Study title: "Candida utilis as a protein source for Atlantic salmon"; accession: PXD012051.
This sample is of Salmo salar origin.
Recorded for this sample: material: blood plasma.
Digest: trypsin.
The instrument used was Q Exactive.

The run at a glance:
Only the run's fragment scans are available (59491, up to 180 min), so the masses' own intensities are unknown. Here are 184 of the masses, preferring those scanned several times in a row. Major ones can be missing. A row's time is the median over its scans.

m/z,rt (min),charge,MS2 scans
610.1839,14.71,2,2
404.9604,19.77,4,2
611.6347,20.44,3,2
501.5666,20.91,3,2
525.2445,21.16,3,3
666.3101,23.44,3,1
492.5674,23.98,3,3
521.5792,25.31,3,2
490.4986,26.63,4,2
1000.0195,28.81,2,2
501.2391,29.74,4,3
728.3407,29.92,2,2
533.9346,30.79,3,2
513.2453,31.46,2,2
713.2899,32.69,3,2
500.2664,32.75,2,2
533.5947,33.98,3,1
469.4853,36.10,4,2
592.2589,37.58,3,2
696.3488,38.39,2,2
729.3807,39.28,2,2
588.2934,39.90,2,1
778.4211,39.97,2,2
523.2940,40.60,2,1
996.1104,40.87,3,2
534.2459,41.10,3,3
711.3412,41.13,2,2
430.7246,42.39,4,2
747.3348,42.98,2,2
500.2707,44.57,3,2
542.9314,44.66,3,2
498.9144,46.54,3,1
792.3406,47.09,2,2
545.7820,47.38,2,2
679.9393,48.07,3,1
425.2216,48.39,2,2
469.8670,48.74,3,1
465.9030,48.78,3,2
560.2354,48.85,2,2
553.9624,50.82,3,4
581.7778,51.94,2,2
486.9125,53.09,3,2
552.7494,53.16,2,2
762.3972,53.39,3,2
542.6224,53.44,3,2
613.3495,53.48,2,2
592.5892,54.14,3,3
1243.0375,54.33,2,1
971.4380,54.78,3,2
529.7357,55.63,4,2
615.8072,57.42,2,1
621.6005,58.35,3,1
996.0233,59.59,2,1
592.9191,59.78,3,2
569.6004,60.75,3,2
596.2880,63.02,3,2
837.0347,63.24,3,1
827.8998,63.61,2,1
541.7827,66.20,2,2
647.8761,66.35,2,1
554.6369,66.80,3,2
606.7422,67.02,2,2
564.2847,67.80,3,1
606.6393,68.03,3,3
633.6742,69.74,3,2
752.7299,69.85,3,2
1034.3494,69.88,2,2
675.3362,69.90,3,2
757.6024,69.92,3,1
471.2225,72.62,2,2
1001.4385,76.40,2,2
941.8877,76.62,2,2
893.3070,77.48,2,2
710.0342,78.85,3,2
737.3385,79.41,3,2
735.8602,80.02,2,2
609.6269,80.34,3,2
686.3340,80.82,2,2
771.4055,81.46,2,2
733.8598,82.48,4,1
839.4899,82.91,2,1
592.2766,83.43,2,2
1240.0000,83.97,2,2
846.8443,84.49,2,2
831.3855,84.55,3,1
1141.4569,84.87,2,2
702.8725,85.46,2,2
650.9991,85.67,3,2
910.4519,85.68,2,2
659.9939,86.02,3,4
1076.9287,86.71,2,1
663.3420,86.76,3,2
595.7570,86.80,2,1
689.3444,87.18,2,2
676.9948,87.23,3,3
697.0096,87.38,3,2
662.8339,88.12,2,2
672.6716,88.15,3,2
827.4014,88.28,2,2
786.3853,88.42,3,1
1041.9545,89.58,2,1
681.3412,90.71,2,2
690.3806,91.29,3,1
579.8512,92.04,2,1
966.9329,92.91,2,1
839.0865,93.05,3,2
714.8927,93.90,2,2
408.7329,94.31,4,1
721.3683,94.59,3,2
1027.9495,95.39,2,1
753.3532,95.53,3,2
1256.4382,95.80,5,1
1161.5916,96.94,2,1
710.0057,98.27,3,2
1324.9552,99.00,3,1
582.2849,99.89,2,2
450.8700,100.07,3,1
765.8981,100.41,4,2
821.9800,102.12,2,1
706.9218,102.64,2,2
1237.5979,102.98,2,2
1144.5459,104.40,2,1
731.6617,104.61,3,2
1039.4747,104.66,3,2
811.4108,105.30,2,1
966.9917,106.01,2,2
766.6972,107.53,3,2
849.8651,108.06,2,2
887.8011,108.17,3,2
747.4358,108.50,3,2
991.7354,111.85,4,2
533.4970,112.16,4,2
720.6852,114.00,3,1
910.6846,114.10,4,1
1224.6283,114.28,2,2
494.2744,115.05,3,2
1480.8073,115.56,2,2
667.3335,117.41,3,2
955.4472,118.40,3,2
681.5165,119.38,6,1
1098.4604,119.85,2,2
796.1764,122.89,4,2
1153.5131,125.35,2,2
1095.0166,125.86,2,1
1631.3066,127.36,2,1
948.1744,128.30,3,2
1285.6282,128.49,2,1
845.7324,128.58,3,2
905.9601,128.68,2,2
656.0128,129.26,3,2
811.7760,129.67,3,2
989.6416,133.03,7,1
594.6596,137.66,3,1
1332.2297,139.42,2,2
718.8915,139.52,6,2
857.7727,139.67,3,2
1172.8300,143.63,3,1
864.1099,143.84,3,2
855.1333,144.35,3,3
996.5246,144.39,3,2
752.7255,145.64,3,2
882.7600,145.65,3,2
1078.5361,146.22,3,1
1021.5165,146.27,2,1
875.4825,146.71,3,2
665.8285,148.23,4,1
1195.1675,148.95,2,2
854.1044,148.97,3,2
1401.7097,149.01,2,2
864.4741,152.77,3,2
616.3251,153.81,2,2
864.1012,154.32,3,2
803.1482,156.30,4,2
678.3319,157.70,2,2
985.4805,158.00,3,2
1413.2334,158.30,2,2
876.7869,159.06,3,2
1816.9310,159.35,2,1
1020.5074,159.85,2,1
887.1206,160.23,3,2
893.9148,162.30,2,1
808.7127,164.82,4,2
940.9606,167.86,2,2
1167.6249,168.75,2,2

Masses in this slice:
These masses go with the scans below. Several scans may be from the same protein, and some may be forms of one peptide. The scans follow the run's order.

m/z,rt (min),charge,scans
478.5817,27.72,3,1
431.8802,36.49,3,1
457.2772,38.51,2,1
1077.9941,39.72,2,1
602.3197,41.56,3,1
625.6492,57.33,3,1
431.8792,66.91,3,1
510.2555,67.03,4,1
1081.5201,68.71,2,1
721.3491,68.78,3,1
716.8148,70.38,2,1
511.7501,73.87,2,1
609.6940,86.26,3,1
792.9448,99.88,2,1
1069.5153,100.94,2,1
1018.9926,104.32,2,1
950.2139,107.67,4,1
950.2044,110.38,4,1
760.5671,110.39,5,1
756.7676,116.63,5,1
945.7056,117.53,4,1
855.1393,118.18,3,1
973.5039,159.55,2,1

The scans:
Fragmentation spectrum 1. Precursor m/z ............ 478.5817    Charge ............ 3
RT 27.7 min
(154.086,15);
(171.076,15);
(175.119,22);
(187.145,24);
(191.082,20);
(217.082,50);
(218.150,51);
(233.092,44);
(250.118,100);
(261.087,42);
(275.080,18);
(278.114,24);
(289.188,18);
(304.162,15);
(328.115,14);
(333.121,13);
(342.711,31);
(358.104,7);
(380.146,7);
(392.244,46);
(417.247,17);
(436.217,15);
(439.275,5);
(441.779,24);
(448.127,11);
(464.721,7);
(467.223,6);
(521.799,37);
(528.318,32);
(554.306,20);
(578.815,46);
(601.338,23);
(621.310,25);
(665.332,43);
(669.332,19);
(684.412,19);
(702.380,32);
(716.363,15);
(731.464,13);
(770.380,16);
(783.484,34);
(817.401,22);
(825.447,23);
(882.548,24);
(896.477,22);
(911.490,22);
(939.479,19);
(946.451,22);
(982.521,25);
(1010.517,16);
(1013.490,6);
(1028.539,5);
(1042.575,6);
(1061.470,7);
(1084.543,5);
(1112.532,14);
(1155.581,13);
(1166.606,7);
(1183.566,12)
Peptide: NYNC[+57.0215]VVRPAAAAK [almost certain]
Source protein: Fetuin B (fetub, A0A1S3KK24)
Fragment assignments: 218.150 y2 +AK, 289.188 y3 +A, 528.318 y6 +PAA, 684.412 y7 +R, 342.711 y7++, 783.484 y8 +V, 392.244 y8++, 882.548 y9 +V, 441.779 y9++, 1042.575 y10 +C[+57.0215], 521.799 y10++, 578.815 y11++ +N, 278.114 b2 +NY, 261.087 b2-NH3, 250.118 a2, 275.080 internal NC[+57.0215]

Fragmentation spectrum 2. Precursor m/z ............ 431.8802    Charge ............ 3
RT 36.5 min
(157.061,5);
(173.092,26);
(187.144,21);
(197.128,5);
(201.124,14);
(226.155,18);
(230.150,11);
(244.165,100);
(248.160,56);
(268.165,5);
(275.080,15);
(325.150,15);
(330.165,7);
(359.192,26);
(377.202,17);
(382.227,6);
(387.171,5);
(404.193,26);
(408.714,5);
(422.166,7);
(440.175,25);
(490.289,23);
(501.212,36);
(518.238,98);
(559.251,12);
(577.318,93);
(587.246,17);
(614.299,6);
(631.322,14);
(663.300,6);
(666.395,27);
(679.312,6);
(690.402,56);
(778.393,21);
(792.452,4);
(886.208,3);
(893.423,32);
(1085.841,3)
Peptide: NSAKDFLNC[+57.0215]PK [almost certain]
Source protein: Proteoglycan 4 isoform X1 (LOC106584136, A0A1S3PA95)
Fragment assignments: 244.165 y2 +PK, 404.193 y3 +C[+57.0215], 518.238 y4 +N, 631.322 y5 +L, 778.393 y6 +F, 893.423 y7 +D, 663.300 b6, 226.155 y2-H2O, 387.171 y3-NH3, 501.212 y4-NH3, 614.299 y5-NH3

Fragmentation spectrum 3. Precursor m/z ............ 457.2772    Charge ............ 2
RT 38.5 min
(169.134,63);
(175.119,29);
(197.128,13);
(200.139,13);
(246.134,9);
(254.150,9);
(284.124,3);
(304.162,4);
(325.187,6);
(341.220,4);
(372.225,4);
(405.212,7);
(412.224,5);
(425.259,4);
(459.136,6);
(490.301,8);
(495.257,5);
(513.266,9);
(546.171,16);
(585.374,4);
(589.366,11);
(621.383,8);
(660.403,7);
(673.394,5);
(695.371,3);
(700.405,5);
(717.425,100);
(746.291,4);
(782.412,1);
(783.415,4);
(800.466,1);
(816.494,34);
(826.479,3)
Peptide: PVGAVTTLR [almost certain]
Source protein: Proteoglycan 4 isoform X1 (LOC106584136, A0A1S3PA95)
Fragment assignments: 175.119 y1 +R, 490.301 y4 +TTL, 589.366 y5 +V, 660.403 y6 +A, 717.425 y7 +G, 816.494 y8 +V, 197.128 b2 +PV, 254.150 b3 +G, 325.187 b4 +A, 372.225 y3-NH3, 700.405 y7-NH3, 169.134 a2

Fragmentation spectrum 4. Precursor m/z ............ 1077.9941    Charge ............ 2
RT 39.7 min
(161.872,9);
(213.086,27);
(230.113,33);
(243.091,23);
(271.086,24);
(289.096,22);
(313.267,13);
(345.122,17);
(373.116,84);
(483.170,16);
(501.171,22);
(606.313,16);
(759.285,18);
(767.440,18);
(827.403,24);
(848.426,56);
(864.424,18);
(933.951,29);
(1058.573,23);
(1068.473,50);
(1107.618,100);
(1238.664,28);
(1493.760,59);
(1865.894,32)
Peptide: QC[+57.0215]PDC[+57.0215]PSAMPKDHQEILK with an M+1 precursor [highly likely]
Source protein: Fetuin B (fetub, A0A1S3KK24)
Fragment assignments: 767.440 y6, 1107.618 y9 +PKD, 1238.664 y10 +M, 1493.760 y13 +PSA, 827.403 y14++ +C[+57.0215], 1865.894 y16 +PD, 289.096 b2 +QC[+57.0215], 501.171 b4 +PD, 271.086 b2-H2O, 483.170 b4-H2O, 1068.473 parent-H2O++, 213.086 internal PD, 345.122 internal C[+57.0215]PS, 373.116 internal C[+57.0215]PD

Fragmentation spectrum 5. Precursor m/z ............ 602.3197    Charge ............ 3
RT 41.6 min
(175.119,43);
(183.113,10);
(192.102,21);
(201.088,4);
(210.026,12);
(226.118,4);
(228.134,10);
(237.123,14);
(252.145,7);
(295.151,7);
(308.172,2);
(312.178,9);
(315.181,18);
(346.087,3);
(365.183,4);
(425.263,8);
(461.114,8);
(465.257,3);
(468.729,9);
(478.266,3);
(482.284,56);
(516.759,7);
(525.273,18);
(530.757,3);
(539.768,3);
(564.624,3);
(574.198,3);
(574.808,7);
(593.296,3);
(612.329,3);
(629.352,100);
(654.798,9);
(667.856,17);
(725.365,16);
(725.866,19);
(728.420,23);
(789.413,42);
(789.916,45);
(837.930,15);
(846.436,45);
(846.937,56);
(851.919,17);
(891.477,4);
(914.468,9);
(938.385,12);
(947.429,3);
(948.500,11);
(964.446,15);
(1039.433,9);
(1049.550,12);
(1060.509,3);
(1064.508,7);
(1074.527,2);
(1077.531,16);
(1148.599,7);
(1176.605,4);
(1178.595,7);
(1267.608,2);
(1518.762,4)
Peptide: INKDRTEGYVFGLHR [highly likely]; or INKDRETGYVFGLHR [less likely]
Source protein: Fetuin B (fetub, A0A1S3KK24)
Fragment assignments, assuming the first: 175.119 y1 +R, 312.178 y2 +H, 425.263 y3 +L, 482.284 y4 +G, 629.352 y5 +F, 315.181 y5++, 728.420 y6 +V, 891.477 y7 +Y, 948.500 y8 +G, 1178.595 y10 +TE, 667.856 y11++ +R, 725.365 y12++ +D, 789.413 y13++ +K, 846.436 y14++ +N, 564.624 y14+++, 228.134 b2 +IN, 914.468 b8, 1077.531 b9 +Y, 1176.605 b10 +V, 295.151 y2-NH3, 465.257 y4-NH3, 612.329 y5-NH3, 1060.509 b9-NH3, 530.757 b9-NH3++, 1148.599 a10, 308.172 internal GLH, 725.866 y12++ isotope, 789.916 y13++ isotope, 846.937 y14++ isotope

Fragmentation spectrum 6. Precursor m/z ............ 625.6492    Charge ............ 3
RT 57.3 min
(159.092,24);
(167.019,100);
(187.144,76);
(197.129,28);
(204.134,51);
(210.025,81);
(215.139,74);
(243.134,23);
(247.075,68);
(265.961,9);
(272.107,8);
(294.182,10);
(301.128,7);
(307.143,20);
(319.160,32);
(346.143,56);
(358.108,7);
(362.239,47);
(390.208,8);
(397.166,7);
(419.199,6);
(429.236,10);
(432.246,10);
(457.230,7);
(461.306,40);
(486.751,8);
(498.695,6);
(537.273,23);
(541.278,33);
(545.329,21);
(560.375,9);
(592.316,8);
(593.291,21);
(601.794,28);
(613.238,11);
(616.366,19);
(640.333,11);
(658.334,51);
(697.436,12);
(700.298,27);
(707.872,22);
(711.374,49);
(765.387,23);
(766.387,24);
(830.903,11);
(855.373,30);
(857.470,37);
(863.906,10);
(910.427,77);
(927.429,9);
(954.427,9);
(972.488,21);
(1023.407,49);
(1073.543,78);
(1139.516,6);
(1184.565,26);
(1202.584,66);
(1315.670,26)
Peptide: LTMDVLETDC[+57.0215]HVVSKK [almost certain]
Source protein: Fetuin B (fetub, A0A1S3KK24)
Fragment assignments: 362.239 y3 +SKK, 461.306 y4 +V, 560.375 y5 +V, 697.436 y6 +H, 857.470 y7 +C[+57.0215], 429.236 y7++, 972.488 y8 +D, 486.751 y8++, 1073.543 y9 +T, 537.273 y9++, 1202.584 y10 +E, 601.794 y10++, 1315.670 y11 +L, 658.334 y11++, 707.872 y12++ +V, 765.387 y13++ +D, 830.903 y14++ +M, 215.139 b2 +LT, 1184.565 y10-H2O, 197.129 b2-H2O, 187.144 a2, 243.134 internal LE, 247.075 internal MD, 346.143 internal MDV, 397.166 internal C[+57.0215]HV, 457.230 internal DVLE

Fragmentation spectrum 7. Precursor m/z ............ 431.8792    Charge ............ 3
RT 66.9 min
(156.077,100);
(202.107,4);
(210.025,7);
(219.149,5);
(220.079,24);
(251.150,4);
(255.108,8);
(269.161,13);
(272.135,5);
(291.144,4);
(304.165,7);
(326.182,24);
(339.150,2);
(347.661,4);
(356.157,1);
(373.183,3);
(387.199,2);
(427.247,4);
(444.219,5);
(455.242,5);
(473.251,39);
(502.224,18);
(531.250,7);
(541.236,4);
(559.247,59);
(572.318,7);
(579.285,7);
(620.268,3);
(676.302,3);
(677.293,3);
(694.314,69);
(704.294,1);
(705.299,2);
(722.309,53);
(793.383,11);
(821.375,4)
Peptide: DRTEGYVFGLH [almost certain]
Source protein: Fetuin B (fetub, A0A1S3KK24)
Fragment assignments: 156.077 y1 +H, 269.161 y2 +L, 326.182 y3 +G, 473.251 y4 +F, 572.318 y5 +V, 272.135 b2 +DR, 373.183 b3 +T, 502.224 b4 +E, 559.247 b5 +G, 722.309 b6 +Y, 821.375 b7 +V, 251.150 y2-H2O, 455.242 y4-H2O, 255.108 b2-NH3, 356.157 b3-NH3, 541.236 b5-H2O, 704.294 b6-H2O, 531.250 a5, 694.314 a6, 793.383 a7, 304.165 internal VFG, 387.199 internal RTE, 444.219 internal RTEG

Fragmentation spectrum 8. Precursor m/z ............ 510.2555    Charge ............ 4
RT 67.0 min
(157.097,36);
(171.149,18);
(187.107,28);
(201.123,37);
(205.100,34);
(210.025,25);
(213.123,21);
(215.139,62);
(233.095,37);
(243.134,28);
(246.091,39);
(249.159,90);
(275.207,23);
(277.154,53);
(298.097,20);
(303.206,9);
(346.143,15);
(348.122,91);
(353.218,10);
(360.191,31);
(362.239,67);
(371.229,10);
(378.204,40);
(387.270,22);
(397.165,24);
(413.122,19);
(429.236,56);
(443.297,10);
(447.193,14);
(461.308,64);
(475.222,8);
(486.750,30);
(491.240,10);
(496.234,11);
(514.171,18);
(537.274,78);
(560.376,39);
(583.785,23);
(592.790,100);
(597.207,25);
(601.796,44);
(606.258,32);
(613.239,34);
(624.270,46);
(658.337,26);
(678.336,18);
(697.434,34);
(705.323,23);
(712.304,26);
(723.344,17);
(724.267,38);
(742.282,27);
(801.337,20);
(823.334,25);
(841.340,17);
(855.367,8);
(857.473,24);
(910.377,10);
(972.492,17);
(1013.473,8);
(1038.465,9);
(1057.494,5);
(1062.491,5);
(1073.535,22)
Compared with scan 6, this peptide measures about 163.07 Da heavier. The peaks in common include that scan's y7, y7++, y8, y8++, y9, y9++, y10++ and y11++. Moved by the same mass: that scan's b2 to 378.204 (b3 here).
Peptide: YLTMDVLETDC[+57.0215]HVVSKK [almost certain]
Source protein: Fetuin B (fetub, A0A1S3KK24)
Fragment assignments: 275.207 y2 +KK, 362.239 y3 +S, 461.308 y4 +V, 560.376 y5 +V, 697.434 y6 +H, 857.473 y7 +C[+57.0215], 429.236 y7++, 972.492 y8 +D, 486.750 y8++, 1073.535 y9 +T, 537.274 y9++, 601.796 y10++ +E, 658.337 y11++ +L, 277.154 b2 +YL, 378.204 b3 +T, 624.270 b5 +MD, 723.344 b6 +V, 443.297 y4-H2O, 592.790 y10-H2O++, 360.191 b3-H2O, 606.258 b5-H2O, 705.323 b6-H2O, 249.159 a2, 187.107 internal VS, 205.100 internal TM-CO, 215.139 internal LT, 233.095 internal TM, 243.134 internal LE, 298.097 internal C[+57.0215]H, 346.143 internal MDV, 348.122 internal TMD, 397.165 internal C[+57.0215]HV, 413.122 internal DC[+57.0215]H, 447.193 internal TMDV, 496.234 internal C[+57.0215]HVV, 514.171 internal TDC[+57.0215]H

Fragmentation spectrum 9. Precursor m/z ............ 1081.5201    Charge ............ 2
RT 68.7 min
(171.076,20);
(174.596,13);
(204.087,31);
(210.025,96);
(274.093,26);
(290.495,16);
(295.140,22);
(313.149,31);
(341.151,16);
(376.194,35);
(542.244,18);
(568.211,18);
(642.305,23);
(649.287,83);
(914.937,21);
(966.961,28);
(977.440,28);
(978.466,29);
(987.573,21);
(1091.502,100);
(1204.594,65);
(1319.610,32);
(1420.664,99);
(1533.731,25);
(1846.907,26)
Peptide: STQPNTLTDINQSLGTDNSR [highly likely]
Source protein: Proteoglycan 4 isoform X1 (LOC106584136, A0A1S3PA95)
Fragment assignments: 376.194 y3 +NSR, 649.287 y6 +GTD, 1091.502 y10, 1204.594 y11 +I, 1319.610 y12 +D, 1420.664 y13 +T, 1533.731 y14 +L, 914.937 y17-NH3++, 978.466 y18-H2O++, 171.076 b2-H2O, 295.140 internal PNT-H2O, 313.149 internal PNT, 642.305 internal PNTLTD

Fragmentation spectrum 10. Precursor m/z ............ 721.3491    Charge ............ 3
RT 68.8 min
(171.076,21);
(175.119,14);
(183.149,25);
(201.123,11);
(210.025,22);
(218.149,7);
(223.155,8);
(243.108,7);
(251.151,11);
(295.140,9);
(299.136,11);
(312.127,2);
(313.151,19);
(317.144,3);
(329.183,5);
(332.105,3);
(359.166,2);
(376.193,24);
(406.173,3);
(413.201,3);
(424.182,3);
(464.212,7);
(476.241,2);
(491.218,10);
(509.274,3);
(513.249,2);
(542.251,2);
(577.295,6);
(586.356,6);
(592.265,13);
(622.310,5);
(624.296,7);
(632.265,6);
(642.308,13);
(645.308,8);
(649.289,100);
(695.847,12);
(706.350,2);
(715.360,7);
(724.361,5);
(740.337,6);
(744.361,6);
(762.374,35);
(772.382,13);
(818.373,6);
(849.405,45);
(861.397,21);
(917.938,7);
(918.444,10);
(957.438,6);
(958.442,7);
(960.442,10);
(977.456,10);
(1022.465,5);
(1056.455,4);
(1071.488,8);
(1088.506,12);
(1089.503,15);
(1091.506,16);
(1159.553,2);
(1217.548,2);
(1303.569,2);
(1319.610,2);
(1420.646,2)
Same neutral mass as scan 9, in a different charge state and at about the same time. Recurring here: scan 9's y3, y6, y10, y12 and y13.
Peptide: STQPNTLTDINQSLGTDNSR [almost certain]
Source protein: Proteoglycan 4 isoform X1 (LOC106584136, A0A1S3PA95)
Fragment assignments: 175.119 y1 +R, 376.193 y3 +NS, 491.218 y4 +D, 592.265 y5 +T, 649.289 y6 +G, 762.374 y7 +L, 849.405 y8 +S, 977.456 y9 +Q, 1091.506 y10 +N, 1319.610 y12 +DI, 1420.646 y13 +T, 317.144 b3 +STQ, 958.442 b9, 359.166 y3-NH3, 632.265 y6-NH3, 744.361 y7-H2O, 960.442 y9-NH3, 171.076 b2-H2O, 299.136 b3-H2O, 724.361 b7-H2O, 201.123 internal SL, 243.108 internal NQ, 295.140 internal PNT-H2O, 313.151 internal PNT, 329.183 internal NTL, 642.308 internal PNTLTD

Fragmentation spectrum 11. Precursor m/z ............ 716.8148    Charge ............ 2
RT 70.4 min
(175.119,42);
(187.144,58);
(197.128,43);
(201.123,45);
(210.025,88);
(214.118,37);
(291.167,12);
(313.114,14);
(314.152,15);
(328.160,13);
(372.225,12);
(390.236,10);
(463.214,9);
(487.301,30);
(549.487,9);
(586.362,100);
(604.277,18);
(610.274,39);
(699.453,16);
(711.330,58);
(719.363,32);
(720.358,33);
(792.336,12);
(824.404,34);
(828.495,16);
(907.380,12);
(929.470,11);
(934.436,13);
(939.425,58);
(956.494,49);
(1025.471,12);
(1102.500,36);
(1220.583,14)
Peptide: DSQYDLTFQC[+57.0215]R [almost certain]
Source protein: Zona pellucida sperm-binding protein 4 (LOC106573520, A0A1S3MLW1)
Fragment assignments: 175.119 y1 +R, 463.214 y3 +QC[+57.0215], 610.274 y4 +F, 711.330 y5 +T, 824.404 y6 +L, 939.425 y7 +D, 1102.500 y8 +Y, 313.114 b3-H2O

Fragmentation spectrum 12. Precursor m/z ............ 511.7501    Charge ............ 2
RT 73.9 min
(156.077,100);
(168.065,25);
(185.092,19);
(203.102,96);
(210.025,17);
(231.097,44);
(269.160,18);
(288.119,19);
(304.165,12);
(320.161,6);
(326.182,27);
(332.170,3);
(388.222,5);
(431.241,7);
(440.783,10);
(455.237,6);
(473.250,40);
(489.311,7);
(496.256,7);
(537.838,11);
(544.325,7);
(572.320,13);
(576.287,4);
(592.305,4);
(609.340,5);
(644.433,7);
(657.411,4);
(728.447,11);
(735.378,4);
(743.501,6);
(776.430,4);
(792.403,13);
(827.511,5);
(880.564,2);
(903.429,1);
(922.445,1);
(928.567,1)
Relative to scan 7, the neutral mass is about 271.13 Da lighter. The peaks in common include scan 7's y1, y2, y3, y4 and y5. Moved by the same mass: that scan's b4 to 231.097 (b2 here), b5 to 288.119 (b3 here).
Peptide: TEGYVFGLH [almost certain]
Source protein: Fetuin B (fetub, A0A1S3KK24)
Fragment assignments: 156.077 y1 +H, 269.160 y2 +L, 326.182 y3 +G, 473.250 y4 +F, 572.320 y5 +V, 735.378 y6 +Y, 792.403 y7 +G, 231.097 b2 +TE, 288.119 b3 +G, 455.237 y4-H2O, 903.429 y8-H2O, 203.102 a2, 304.165 internal VFG, 320.161 internal GYV

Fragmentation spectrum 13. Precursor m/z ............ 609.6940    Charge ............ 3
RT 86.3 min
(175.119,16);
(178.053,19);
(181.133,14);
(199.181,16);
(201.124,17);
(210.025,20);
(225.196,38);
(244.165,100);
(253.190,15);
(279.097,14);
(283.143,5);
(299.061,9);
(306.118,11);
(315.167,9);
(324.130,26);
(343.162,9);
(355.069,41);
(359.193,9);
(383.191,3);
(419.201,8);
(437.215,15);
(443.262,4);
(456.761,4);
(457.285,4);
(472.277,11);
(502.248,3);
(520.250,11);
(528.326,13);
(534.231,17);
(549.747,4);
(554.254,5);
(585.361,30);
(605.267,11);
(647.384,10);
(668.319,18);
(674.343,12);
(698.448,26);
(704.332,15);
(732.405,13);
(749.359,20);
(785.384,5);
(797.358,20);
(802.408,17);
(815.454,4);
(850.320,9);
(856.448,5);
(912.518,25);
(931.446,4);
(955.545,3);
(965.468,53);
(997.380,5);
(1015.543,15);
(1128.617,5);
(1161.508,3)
Peptide: IKSNLVSSGELILIDPK with an M+1 precursor [highly likely]
Source protein: Zona pellucida sperm-binding protein 4 (LOC106573520, A0A1S3MLW1)
Fragment assignments: 244.165 y2 +PK, 359.193 y3 +D, 472.277 y4 +I, 585.361 y5 +L, 698.448 y6 +I, 443.262 b4, 1015.543 b10, 1128.617 b11 +L, 315.167 internal SNL

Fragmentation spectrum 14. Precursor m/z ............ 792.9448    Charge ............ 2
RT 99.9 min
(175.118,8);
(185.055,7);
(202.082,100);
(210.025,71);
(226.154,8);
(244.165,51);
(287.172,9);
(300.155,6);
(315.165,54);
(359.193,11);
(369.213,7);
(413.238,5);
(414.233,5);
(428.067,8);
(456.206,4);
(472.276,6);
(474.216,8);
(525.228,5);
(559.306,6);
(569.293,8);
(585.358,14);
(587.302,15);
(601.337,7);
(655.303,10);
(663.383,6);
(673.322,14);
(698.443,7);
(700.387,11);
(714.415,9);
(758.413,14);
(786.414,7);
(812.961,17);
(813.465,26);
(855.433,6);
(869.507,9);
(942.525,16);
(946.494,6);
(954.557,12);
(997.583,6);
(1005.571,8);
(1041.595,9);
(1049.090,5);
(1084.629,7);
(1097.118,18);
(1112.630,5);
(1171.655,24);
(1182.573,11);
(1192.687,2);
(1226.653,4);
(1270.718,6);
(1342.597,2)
Peptide: SNLVSSGELILIDPK [almost certain]
Source protein: Zona pellucida sperm-binding protein 4 (LOC106573520, A0A1S3MLW1)
Fragment assignments: 244.165 y2 +PK, 359.193 y3 +D, 472.276 y4 +I, 585.358 y5 +L, 698.443 y6 +I, 997.583 y9 +GEL, 1084.629 y10 +S, 1171.655 y11 +S, 1270.718 y12 +V, 202.082 b2 +SN, 315.165 b3 +L, 414.233 b4 +V, 226.154 y2-H2O, 185.055 b2-NH3, 287.172 a3, 300.155 internal GEL, 413.238 internal GELI

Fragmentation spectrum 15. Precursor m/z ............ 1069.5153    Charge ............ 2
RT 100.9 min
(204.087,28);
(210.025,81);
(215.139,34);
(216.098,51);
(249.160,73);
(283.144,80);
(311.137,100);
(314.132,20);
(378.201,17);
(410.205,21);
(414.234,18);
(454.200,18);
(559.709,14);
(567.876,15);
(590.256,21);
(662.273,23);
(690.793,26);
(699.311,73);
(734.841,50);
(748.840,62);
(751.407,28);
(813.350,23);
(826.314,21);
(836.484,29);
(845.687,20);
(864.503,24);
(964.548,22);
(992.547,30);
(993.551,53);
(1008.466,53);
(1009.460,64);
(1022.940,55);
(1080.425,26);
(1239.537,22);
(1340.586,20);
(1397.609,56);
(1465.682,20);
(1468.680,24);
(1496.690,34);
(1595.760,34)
Peptide: LSNVNQMEHGETGVVFYLT [highly likely]
Source protein: Fetuin B (fetub, A0A1S3KK24)
Fragment assignments: 414.234 b4, 1239.537 b11, 1340.586 b12 +T, 1397.609 b13 +G, 699.311 b13++, 1496.690 b14 +V, 748.840 b14++, 1595.760 b15 +V, 215.139 y2-H2O, 378.201 y3-H2O, 662.273 b12-NH3++, 690.793 b13-NH3++, 1468.680 a14, 410.205 internal VFY

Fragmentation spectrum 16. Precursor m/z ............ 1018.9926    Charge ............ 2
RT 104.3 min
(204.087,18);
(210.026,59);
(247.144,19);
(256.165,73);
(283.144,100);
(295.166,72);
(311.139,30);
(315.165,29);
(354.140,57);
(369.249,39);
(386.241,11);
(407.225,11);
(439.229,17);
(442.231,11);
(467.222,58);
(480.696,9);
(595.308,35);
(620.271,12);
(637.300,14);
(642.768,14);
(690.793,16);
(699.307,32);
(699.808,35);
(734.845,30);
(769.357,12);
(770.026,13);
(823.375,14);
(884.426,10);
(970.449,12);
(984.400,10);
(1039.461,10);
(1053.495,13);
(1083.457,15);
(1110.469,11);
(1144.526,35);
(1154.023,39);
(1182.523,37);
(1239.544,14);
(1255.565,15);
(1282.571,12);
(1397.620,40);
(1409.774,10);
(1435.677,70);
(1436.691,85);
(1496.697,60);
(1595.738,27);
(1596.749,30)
Compared with scan 15, this peptide measures about 101.05 Da lighter. Shared peaks include that scan's b11, b13, b13++, b14 and b15.
Peptide: LSNVNQMEHGETGVVFYL [highly likely]
Source protein: Fetuin B (fetub, A0A1S3KK24)
Fragment assignments: 295.166 y2 +YL, 442.231 y3 +F, 315.165 b3 +LSN, 1053.495 b9, 1239.544 b11 +GE, 620.271 b11++, 1397.620 b13 +TG, 699.307 b13++, 1496.697 b14 +V, 1595.738 b15 +V, 769.357 b7-H2O, 690.793 b13-NH3++, 256.165 internal GVV, 699.808 b13++ isotope, 1596.749 b15 isotope

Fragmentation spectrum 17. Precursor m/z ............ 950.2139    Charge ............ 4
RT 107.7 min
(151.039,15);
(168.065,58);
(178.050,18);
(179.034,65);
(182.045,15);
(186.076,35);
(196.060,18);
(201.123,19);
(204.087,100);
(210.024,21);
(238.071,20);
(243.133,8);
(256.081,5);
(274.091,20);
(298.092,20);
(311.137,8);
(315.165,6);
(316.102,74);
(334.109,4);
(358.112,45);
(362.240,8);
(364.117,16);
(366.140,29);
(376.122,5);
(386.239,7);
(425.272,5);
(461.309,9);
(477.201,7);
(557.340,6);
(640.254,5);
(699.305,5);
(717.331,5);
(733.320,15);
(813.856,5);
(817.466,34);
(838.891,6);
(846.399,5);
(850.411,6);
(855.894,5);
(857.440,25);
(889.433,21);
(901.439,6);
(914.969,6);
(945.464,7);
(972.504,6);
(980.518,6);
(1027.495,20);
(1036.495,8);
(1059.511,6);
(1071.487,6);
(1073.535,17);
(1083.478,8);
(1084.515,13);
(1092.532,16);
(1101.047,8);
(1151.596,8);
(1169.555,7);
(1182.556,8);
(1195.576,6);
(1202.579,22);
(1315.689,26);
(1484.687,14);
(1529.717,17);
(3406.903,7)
Peptide: LSNVNQMEHGETGVVFYLTM[+15.9949]DVLETDC[+57.0215]HVVSKK with an M+2 precursor [highly likely]
Source protein: Fetuin B (fetub, A0A1S3KK24)
Fragment assignments: 362.240 y3 +SKK, 461.309 y4 +V, 972.504 y8, 1073.535 y9 +T, 1202.579 y10 +E, 1315.689 y11 +L, 838.891 y14++ +M[+15.9949]DV, 889.433 y15++ +T, 1027.495 y17++ +YL, 1101.047 y18++ +F, 201.123 b2 +LS, 315.165 b3 +N, 699.305 b13++, 1092.532 y18-NH3++, 1182.556 b21-H2O++, 945.464 parent-NH3++++

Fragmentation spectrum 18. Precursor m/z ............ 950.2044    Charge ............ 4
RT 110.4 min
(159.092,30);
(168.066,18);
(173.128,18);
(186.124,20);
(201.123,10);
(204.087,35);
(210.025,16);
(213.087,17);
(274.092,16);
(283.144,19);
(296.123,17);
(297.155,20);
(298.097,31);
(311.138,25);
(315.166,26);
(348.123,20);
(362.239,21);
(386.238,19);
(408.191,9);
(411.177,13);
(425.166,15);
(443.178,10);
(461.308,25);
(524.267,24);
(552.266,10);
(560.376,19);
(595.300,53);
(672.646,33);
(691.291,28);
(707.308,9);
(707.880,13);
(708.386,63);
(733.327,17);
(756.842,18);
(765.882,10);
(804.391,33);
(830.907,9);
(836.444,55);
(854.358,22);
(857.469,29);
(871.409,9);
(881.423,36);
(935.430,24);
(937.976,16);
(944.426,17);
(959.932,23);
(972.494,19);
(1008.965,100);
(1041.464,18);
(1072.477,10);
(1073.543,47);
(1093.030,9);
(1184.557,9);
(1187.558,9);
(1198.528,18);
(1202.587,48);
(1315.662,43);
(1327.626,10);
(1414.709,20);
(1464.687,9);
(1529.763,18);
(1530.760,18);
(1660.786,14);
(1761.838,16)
Peptide: LSNVNQM[+15.9949]EHGETGVVFYLTMDVLETDC[+57.0215]HVVSKK with an M+2 precursor [highly likely]; or LSNVNQMEH[+15.9949]GETGVVFYLTMDVLETDC[+57.0215]HVVSKK with an M+2 precursor [less likely]
Source protein: Fetuin B (fetub, A0A1S3KK24)
Fragment assignments, assuming the first: 362.239 y3 +SKK, 461.308 y4 +V, 560.376 y5 +V, 857.469 y7 +C[+57.0215]H, 972.494 y8 +D, 1073.543 y9 +T, 1202.587 y10 +E, 1315.662 y11 +L, 707.880 y12++ +V, 1529.763 y13 +D, 1660.786 y14 +M, 830.907 y14++, 1761.838 y15 +T, 881.423 y15++, 937.976 y16++ +L, 1093.030 y18++ +FY, 201.123 b2 +LS, 315.166 b3 +N, 707.308 b13++, 756.842 b14++ +V, 1184.557 y10-H2O, 297.155 b3-H2O, 871.409 b16-NH3++, 1008.965 b18-H2O++, 173.128 a2, 283.144 internal FY-CO, 298.097 internal C[+57.0215]H, 311.138 internal FY, 348.123 internal TMD, 708.386 y12++ isotope, 1530.760 y13 isotope

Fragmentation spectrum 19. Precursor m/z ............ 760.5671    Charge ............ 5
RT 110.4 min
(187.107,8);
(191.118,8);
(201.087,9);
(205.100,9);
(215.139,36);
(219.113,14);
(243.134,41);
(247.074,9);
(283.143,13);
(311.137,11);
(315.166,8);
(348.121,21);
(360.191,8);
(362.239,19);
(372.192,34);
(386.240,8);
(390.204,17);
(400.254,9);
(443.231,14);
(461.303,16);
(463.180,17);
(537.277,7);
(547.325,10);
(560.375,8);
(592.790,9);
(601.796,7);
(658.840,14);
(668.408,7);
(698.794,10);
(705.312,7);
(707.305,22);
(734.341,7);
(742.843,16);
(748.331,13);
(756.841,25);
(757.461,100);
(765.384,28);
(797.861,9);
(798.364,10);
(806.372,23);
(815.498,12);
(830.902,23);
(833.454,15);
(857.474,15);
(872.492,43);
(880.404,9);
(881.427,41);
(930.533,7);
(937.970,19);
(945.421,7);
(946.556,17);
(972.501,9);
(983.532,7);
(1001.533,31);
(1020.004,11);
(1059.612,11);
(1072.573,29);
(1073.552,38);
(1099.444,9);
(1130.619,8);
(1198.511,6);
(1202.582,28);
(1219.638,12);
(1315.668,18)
Peptide: LSNVNQM[+15.9949]EHGETGVVFYLTMDVLETDC[+57.0215]HVVSKK with an M+3 precursor [highly likely]; or LSNVNQMEH[+15.9949]GETGVVFYLTMDVLETDC[+57.0215]HVVSKK with an M+3 precursor [less likely]
Source protein: Fetuin B (fetub, A0A1S3KK24)
Fragment assignments, assuming the first: 362.239 y3 +SKK, 461.303 y4 +V, 560.375 y5 +V, 857.474 y7 +C[+57.0215]H, 972.501 y8 +D, 537.277 y9++ +T, 1202.582 y10 +E, 601.796 y10++, 1315.668 y11 +L, 765.384 y13++ +DV, 830.902 y14++ +M, 881.427 y15++ +T, 937.970 y16++ +L, 315.166 b3 +LSN, 707.305 b13++, 756.841 b14++ +V, 806.372 b15++ +V, 592.790 y10-H2O++, 698.794 b13-NH3++, 748.331 b14-NH3++, 797.861 b15-NH3++, 348.121 internal TMD, 798.364 b15-NH3++ isotope

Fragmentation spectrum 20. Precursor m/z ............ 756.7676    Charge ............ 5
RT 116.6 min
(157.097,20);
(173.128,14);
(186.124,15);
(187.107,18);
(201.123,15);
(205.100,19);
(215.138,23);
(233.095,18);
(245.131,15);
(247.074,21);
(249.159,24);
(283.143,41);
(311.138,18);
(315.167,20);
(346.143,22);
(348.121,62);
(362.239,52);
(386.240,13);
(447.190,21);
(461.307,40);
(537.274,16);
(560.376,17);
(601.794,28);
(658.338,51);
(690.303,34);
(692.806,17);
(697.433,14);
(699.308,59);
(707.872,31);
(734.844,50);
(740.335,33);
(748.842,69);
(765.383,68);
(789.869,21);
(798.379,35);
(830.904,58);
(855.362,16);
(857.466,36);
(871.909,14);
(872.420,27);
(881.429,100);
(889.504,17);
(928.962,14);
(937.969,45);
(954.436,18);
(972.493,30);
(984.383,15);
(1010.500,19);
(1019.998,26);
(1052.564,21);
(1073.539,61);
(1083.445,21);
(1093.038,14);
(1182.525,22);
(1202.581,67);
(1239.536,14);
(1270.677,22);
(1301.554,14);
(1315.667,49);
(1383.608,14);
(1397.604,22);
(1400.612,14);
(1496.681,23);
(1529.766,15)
Relative to scan 15, the neutral mass is about 1641.79 Da heavier. Shared peaks include scan 15's b11, b13, b13++, b14 and b14++.
Peptide: LSNVNQMEHGETGVVFYLTMDVLETDC[+57.0215]HVVSKK [almost certain]
Source protein: Fetuin B (fetub, A0A1S3KK24)
Fragment assignments: 362.239 y3 +SKK, 461.307 y4 +V, 560.376 y5 +V, 697.433 y6 +H, 857.466 y7 +C[+57.0215], 972.493 y8 +D, 1073.539 y9 +T, 537.274 y9++, 1202.581 y10 +E, 601.794 y10++, 1315.667 y11 +L, 658.338 y11++, 707.872 y12++ +V, 1529.766 y13 +D, 765.383 y13++, 830.904 y14++ +M, 881.429 y15++ +T, 937.969 y16++ +L, 1093.038 y18++ +FY, 201.123 b2 +LS, 315.167 b3 +N, 1239.536 b11, 1397.604 b13 +TG, 699.308 b13++, 1496.681 b14 +V, 748.842 b14++, 798.379 b15++ +V, 871.909 b16++ +F, 872.420 y15-H2O++, 928.962 y16-H2O++, 1010.500 y17-H2O++, 690.303 b13-H2O++, 740.335 b14-NH3++, 789.869 b15-NH3++, 173.128 a2, 157.097 internal GV, 187.107 internal VS, 205.100 internal TM-CO, 215.138 internal LT, 233.095 internal TM, 247.074 internal MD, 283.143 internal FY-CO, 311.138 internal FY, 346.143 internal MDV, 348.121 internal TMD, 447.190 internal TMDV

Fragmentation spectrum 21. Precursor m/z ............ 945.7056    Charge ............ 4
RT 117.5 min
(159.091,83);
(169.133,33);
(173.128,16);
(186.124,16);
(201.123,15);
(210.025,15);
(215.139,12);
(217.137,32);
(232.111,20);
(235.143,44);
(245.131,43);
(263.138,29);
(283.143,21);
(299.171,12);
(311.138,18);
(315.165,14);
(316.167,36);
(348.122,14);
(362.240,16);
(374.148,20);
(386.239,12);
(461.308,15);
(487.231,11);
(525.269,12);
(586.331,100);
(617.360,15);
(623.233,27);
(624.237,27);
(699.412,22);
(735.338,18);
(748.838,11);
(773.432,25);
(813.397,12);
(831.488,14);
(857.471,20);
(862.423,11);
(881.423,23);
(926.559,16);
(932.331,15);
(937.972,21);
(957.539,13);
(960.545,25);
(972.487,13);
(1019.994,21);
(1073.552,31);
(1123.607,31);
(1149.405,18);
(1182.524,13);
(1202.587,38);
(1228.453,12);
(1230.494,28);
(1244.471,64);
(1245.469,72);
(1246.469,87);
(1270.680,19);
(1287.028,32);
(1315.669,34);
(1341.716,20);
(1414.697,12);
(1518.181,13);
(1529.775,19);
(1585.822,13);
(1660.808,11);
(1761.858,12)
Same neutral mass as scan 20, in a different charge state. The peaks in common include scan 20's y7, y8, y9, y10, y11, y13, y15++ and y16++.
Peptide: LSNVNQMEHGETGVVFYLTMDVLETDC[+57.0215]HVVSKK [highly likely]
Source protein: Fetuin B (fetub, A0A1S3KK24)
Fragment assignments: 362.240 y3 +SKK, 461.308 y4 +V, 857.471 y7 +C[+57.0215]HV, 972.487 y8 +D, 1073.552 y9 +T, 1202.587 y10 +E, 1315.669 y11 +L, 1529.775 y13 +DV, 1660.808 y14 +M, 1761.858 y15 +T, 881.423 y15++, 937.972 y16++ +L, 201.123 b2 +LS, 315.165 b3 +N, 748.838 b14++, 173.128 a2

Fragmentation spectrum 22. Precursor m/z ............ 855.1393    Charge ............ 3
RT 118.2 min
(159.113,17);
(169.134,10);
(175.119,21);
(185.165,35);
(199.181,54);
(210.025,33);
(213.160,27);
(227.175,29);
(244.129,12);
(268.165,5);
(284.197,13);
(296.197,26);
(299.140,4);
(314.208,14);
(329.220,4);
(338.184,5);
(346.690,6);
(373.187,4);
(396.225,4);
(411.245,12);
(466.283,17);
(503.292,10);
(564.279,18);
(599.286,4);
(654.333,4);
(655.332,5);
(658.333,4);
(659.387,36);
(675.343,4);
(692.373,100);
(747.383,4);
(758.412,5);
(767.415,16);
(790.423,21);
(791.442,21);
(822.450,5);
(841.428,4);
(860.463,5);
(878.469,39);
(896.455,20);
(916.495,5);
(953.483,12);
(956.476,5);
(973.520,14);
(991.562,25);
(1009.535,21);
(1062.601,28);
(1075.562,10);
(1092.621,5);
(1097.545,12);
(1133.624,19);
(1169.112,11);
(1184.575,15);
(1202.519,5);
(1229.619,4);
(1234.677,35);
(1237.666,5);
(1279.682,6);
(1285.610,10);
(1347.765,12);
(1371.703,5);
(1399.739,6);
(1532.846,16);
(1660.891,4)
Peptide: LISVGFN[+0.9840]GLQGQITAALSVPEYRK with an M+1 precursor [more likely than not]; or LISVGFNGLQ[+0.9840]GQITAALSVPEYRK with an M+1 precursor [less likely]; or LISVGFNGLQGQ[+0.9840]ITAALSVPEYRK with an M+1 precursor [less likely]
Source protein: Proteoglycan 4 isoform X1 (LOC106584136, A0A1S3PA95)
Fragment assignments, assuming the first: 466.283 y3 +YRK, 692.373 y5 +PE, 346.690 y5++, 791.442 y6 +V, 396.225 y6++, 878.469 y7 +S, 991.562 y8 +L, 1062.601 y9 +A, 1133.624 y10 +A, 1234.677 y11 +T, 1347.765 y12 +I, 1532.846 y14 +GQ, 1660.891 y15 +Q, 973.520 y18++ +N[+0.9840]GL, 1075.562 y20++ +GF, 227.175 b2 +LI, 314.208 b3 +S, 675.343 y5-NH3, 860.463 y7-H2O, 758.412 y14-NH3++, 822.450 y15-NH3++, 296.197 b3-H2O, 199.181 a2, 244.129 internal SVG

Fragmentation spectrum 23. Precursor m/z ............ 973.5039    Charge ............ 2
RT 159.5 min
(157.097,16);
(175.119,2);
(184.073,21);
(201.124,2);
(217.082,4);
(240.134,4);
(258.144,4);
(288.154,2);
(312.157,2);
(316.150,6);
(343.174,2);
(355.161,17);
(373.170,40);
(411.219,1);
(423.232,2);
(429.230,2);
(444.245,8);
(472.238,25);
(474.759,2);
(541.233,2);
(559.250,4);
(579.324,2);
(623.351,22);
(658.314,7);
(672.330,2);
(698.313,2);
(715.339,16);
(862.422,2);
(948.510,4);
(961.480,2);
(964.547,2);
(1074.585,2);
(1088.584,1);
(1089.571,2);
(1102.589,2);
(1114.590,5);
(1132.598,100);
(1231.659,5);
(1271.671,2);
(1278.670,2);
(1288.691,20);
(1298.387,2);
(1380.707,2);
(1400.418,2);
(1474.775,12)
Peptide: [+43.0058]-ITDVWGVPSPIDTVFTR [highly likely]
Source protein: Proteoglycan 4 isoform X1 (LOC106584136, A0A1S3PA95)
Fragment assignments: 175.119 y1 +R, 423.232 y3 +FT, 623.351 y5 +TV, 948.510 y8 +PID, 474.759 y8++, 1132.598 y10 +PS, 1231.659 y11 +V, 1288.691 y12 +G, 1474.775 y13 +W, 157.097 b1 +[+43.0058]-I, 258.144 b2 +T, 373.170 b3 +D, 472.238 b4 +V, 658.314 b5 +W, 715.339 b6 +G, 1114.590 y10-H2O, 1271.671 y12-NH3, 240.134 b2-H2O, 355.161 b3-H2O, 444.245 a4, 201.124 internal TV, 217.082 internal TD, 316.150 internal TDV, 343.174 internal VWG, 429.230 internal IDTV

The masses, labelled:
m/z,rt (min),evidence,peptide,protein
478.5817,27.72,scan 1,NYNC[+57.0215]VVRPAAAAK,fetub
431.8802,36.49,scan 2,NSAKDFLNC[+57.0215]PK,Proteoglycan 4 isoform X1 (A0A1S3PA95)
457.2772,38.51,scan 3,PVGAVTTLR,Proteoglycan 4 isoform X1 (A0A1S3PA95)
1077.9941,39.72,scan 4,QC[+57.0215]PDC[+57.0215]PSAMPKDHQEILK with an M+1 precursor,fetub
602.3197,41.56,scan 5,INKDRTEGYVFGLHR,fetub
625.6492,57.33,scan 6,LTMDVLETDC[+57.0215]HVVSKK,fetub
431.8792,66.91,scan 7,DRTEGYVFGLH,fetub
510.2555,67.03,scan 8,YLTMDVLETDC[+57.0215]HVVSKK,fetub
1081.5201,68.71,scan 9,STQPNTLTDINQSLGTDNSR,Proteoglycan 4 isoform X1 (A0A1S3PA95)
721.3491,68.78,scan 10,STQPNTLTDINQSLGTDNSR,Proteoglycan 4 isoform X1 (A0A1S3PA95)
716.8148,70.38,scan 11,DSQYDLTFQC[+57.0215]R,Zona pellucida sperm-binding protein 4 (A0A1S3MLW1)
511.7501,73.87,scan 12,TEGYVFGLH,fetub
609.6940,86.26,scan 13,IKSNLVSSGELILIDPK with an M+1 precursor,Zona pellucida sperm-binding protein 4 (A0A1S3MLW1)
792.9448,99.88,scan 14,SNLVSSGELILIDPK,Zona pellucida sperm-binding protein 4 (A0A1S3MLW1)
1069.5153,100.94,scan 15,LSNVNQMEHGETGVVFYLT,fetub
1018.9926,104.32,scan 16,LSNVNQMEHGETGVVFYL,fetub
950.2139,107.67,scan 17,LSNVNQMEHGETGVVFYLTM[+15.9949]DVLETDC[+57.0215]HVVSKK with an M+2 precursor,fetub
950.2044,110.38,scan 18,LSNVNQM[+15.9949]EHGETGVVFYLTMDVLETDC[+57.0215]HVVSKK with an M+2 precursor (site uncertain),fetub
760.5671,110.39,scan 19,LSNVNQM[+15.9949]EHGETGVVFYLTMDVLETDC[+57.0215]HVVSKK with an M+3 precursor (site uncertain),fetub
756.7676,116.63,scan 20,LSNVNQMEHGETGVVFYLTMDVLETDC[+57.0215]HVVSKK,fetub
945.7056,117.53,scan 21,LSNVNQMEHGETGVVFYLTMDVLETDC[+57.0215]HVVSKK,fetub
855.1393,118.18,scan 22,LISVGFN[+0.9840]GLQGQITAALSVPEYRK with an M+1 precursor (uncertain),Proteoglycan 4 isoform X1 (A0A1S3PA95)
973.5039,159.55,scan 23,[+43.0058]-ITDVWGVPSPIDTVFTR,Proteoglycan 4 isoform X1 (A0A1S3PA95)

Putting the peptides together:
- Scans 1, 4, 5, 6, 7, 8, 12, 15, 16, 17, 18, 19, 20 and 21: 10 peptides of Fetuin B (fetub, A0A1S3KK24). These scans cover residues 45-92, 128-140 and 144-161 of its 515 residues.
- Scans 2, 3, 9, 10, 22 and 23: 5 peptides of Proteoglycan 4 isoform X1 (LOC106584136, A0A1S3PA95). These scans cover residues 482-501, 518-526, 553-569, 599-622 and 738-748 of its 756 residues.
- Scans 11, 13 and 14: 3 peptides of Zona pellucida sperm-binding protein 4 (LOC106573520, A0A1S3MLW1). These scans cover residues 302-312 and 511-527 of its 531 residues.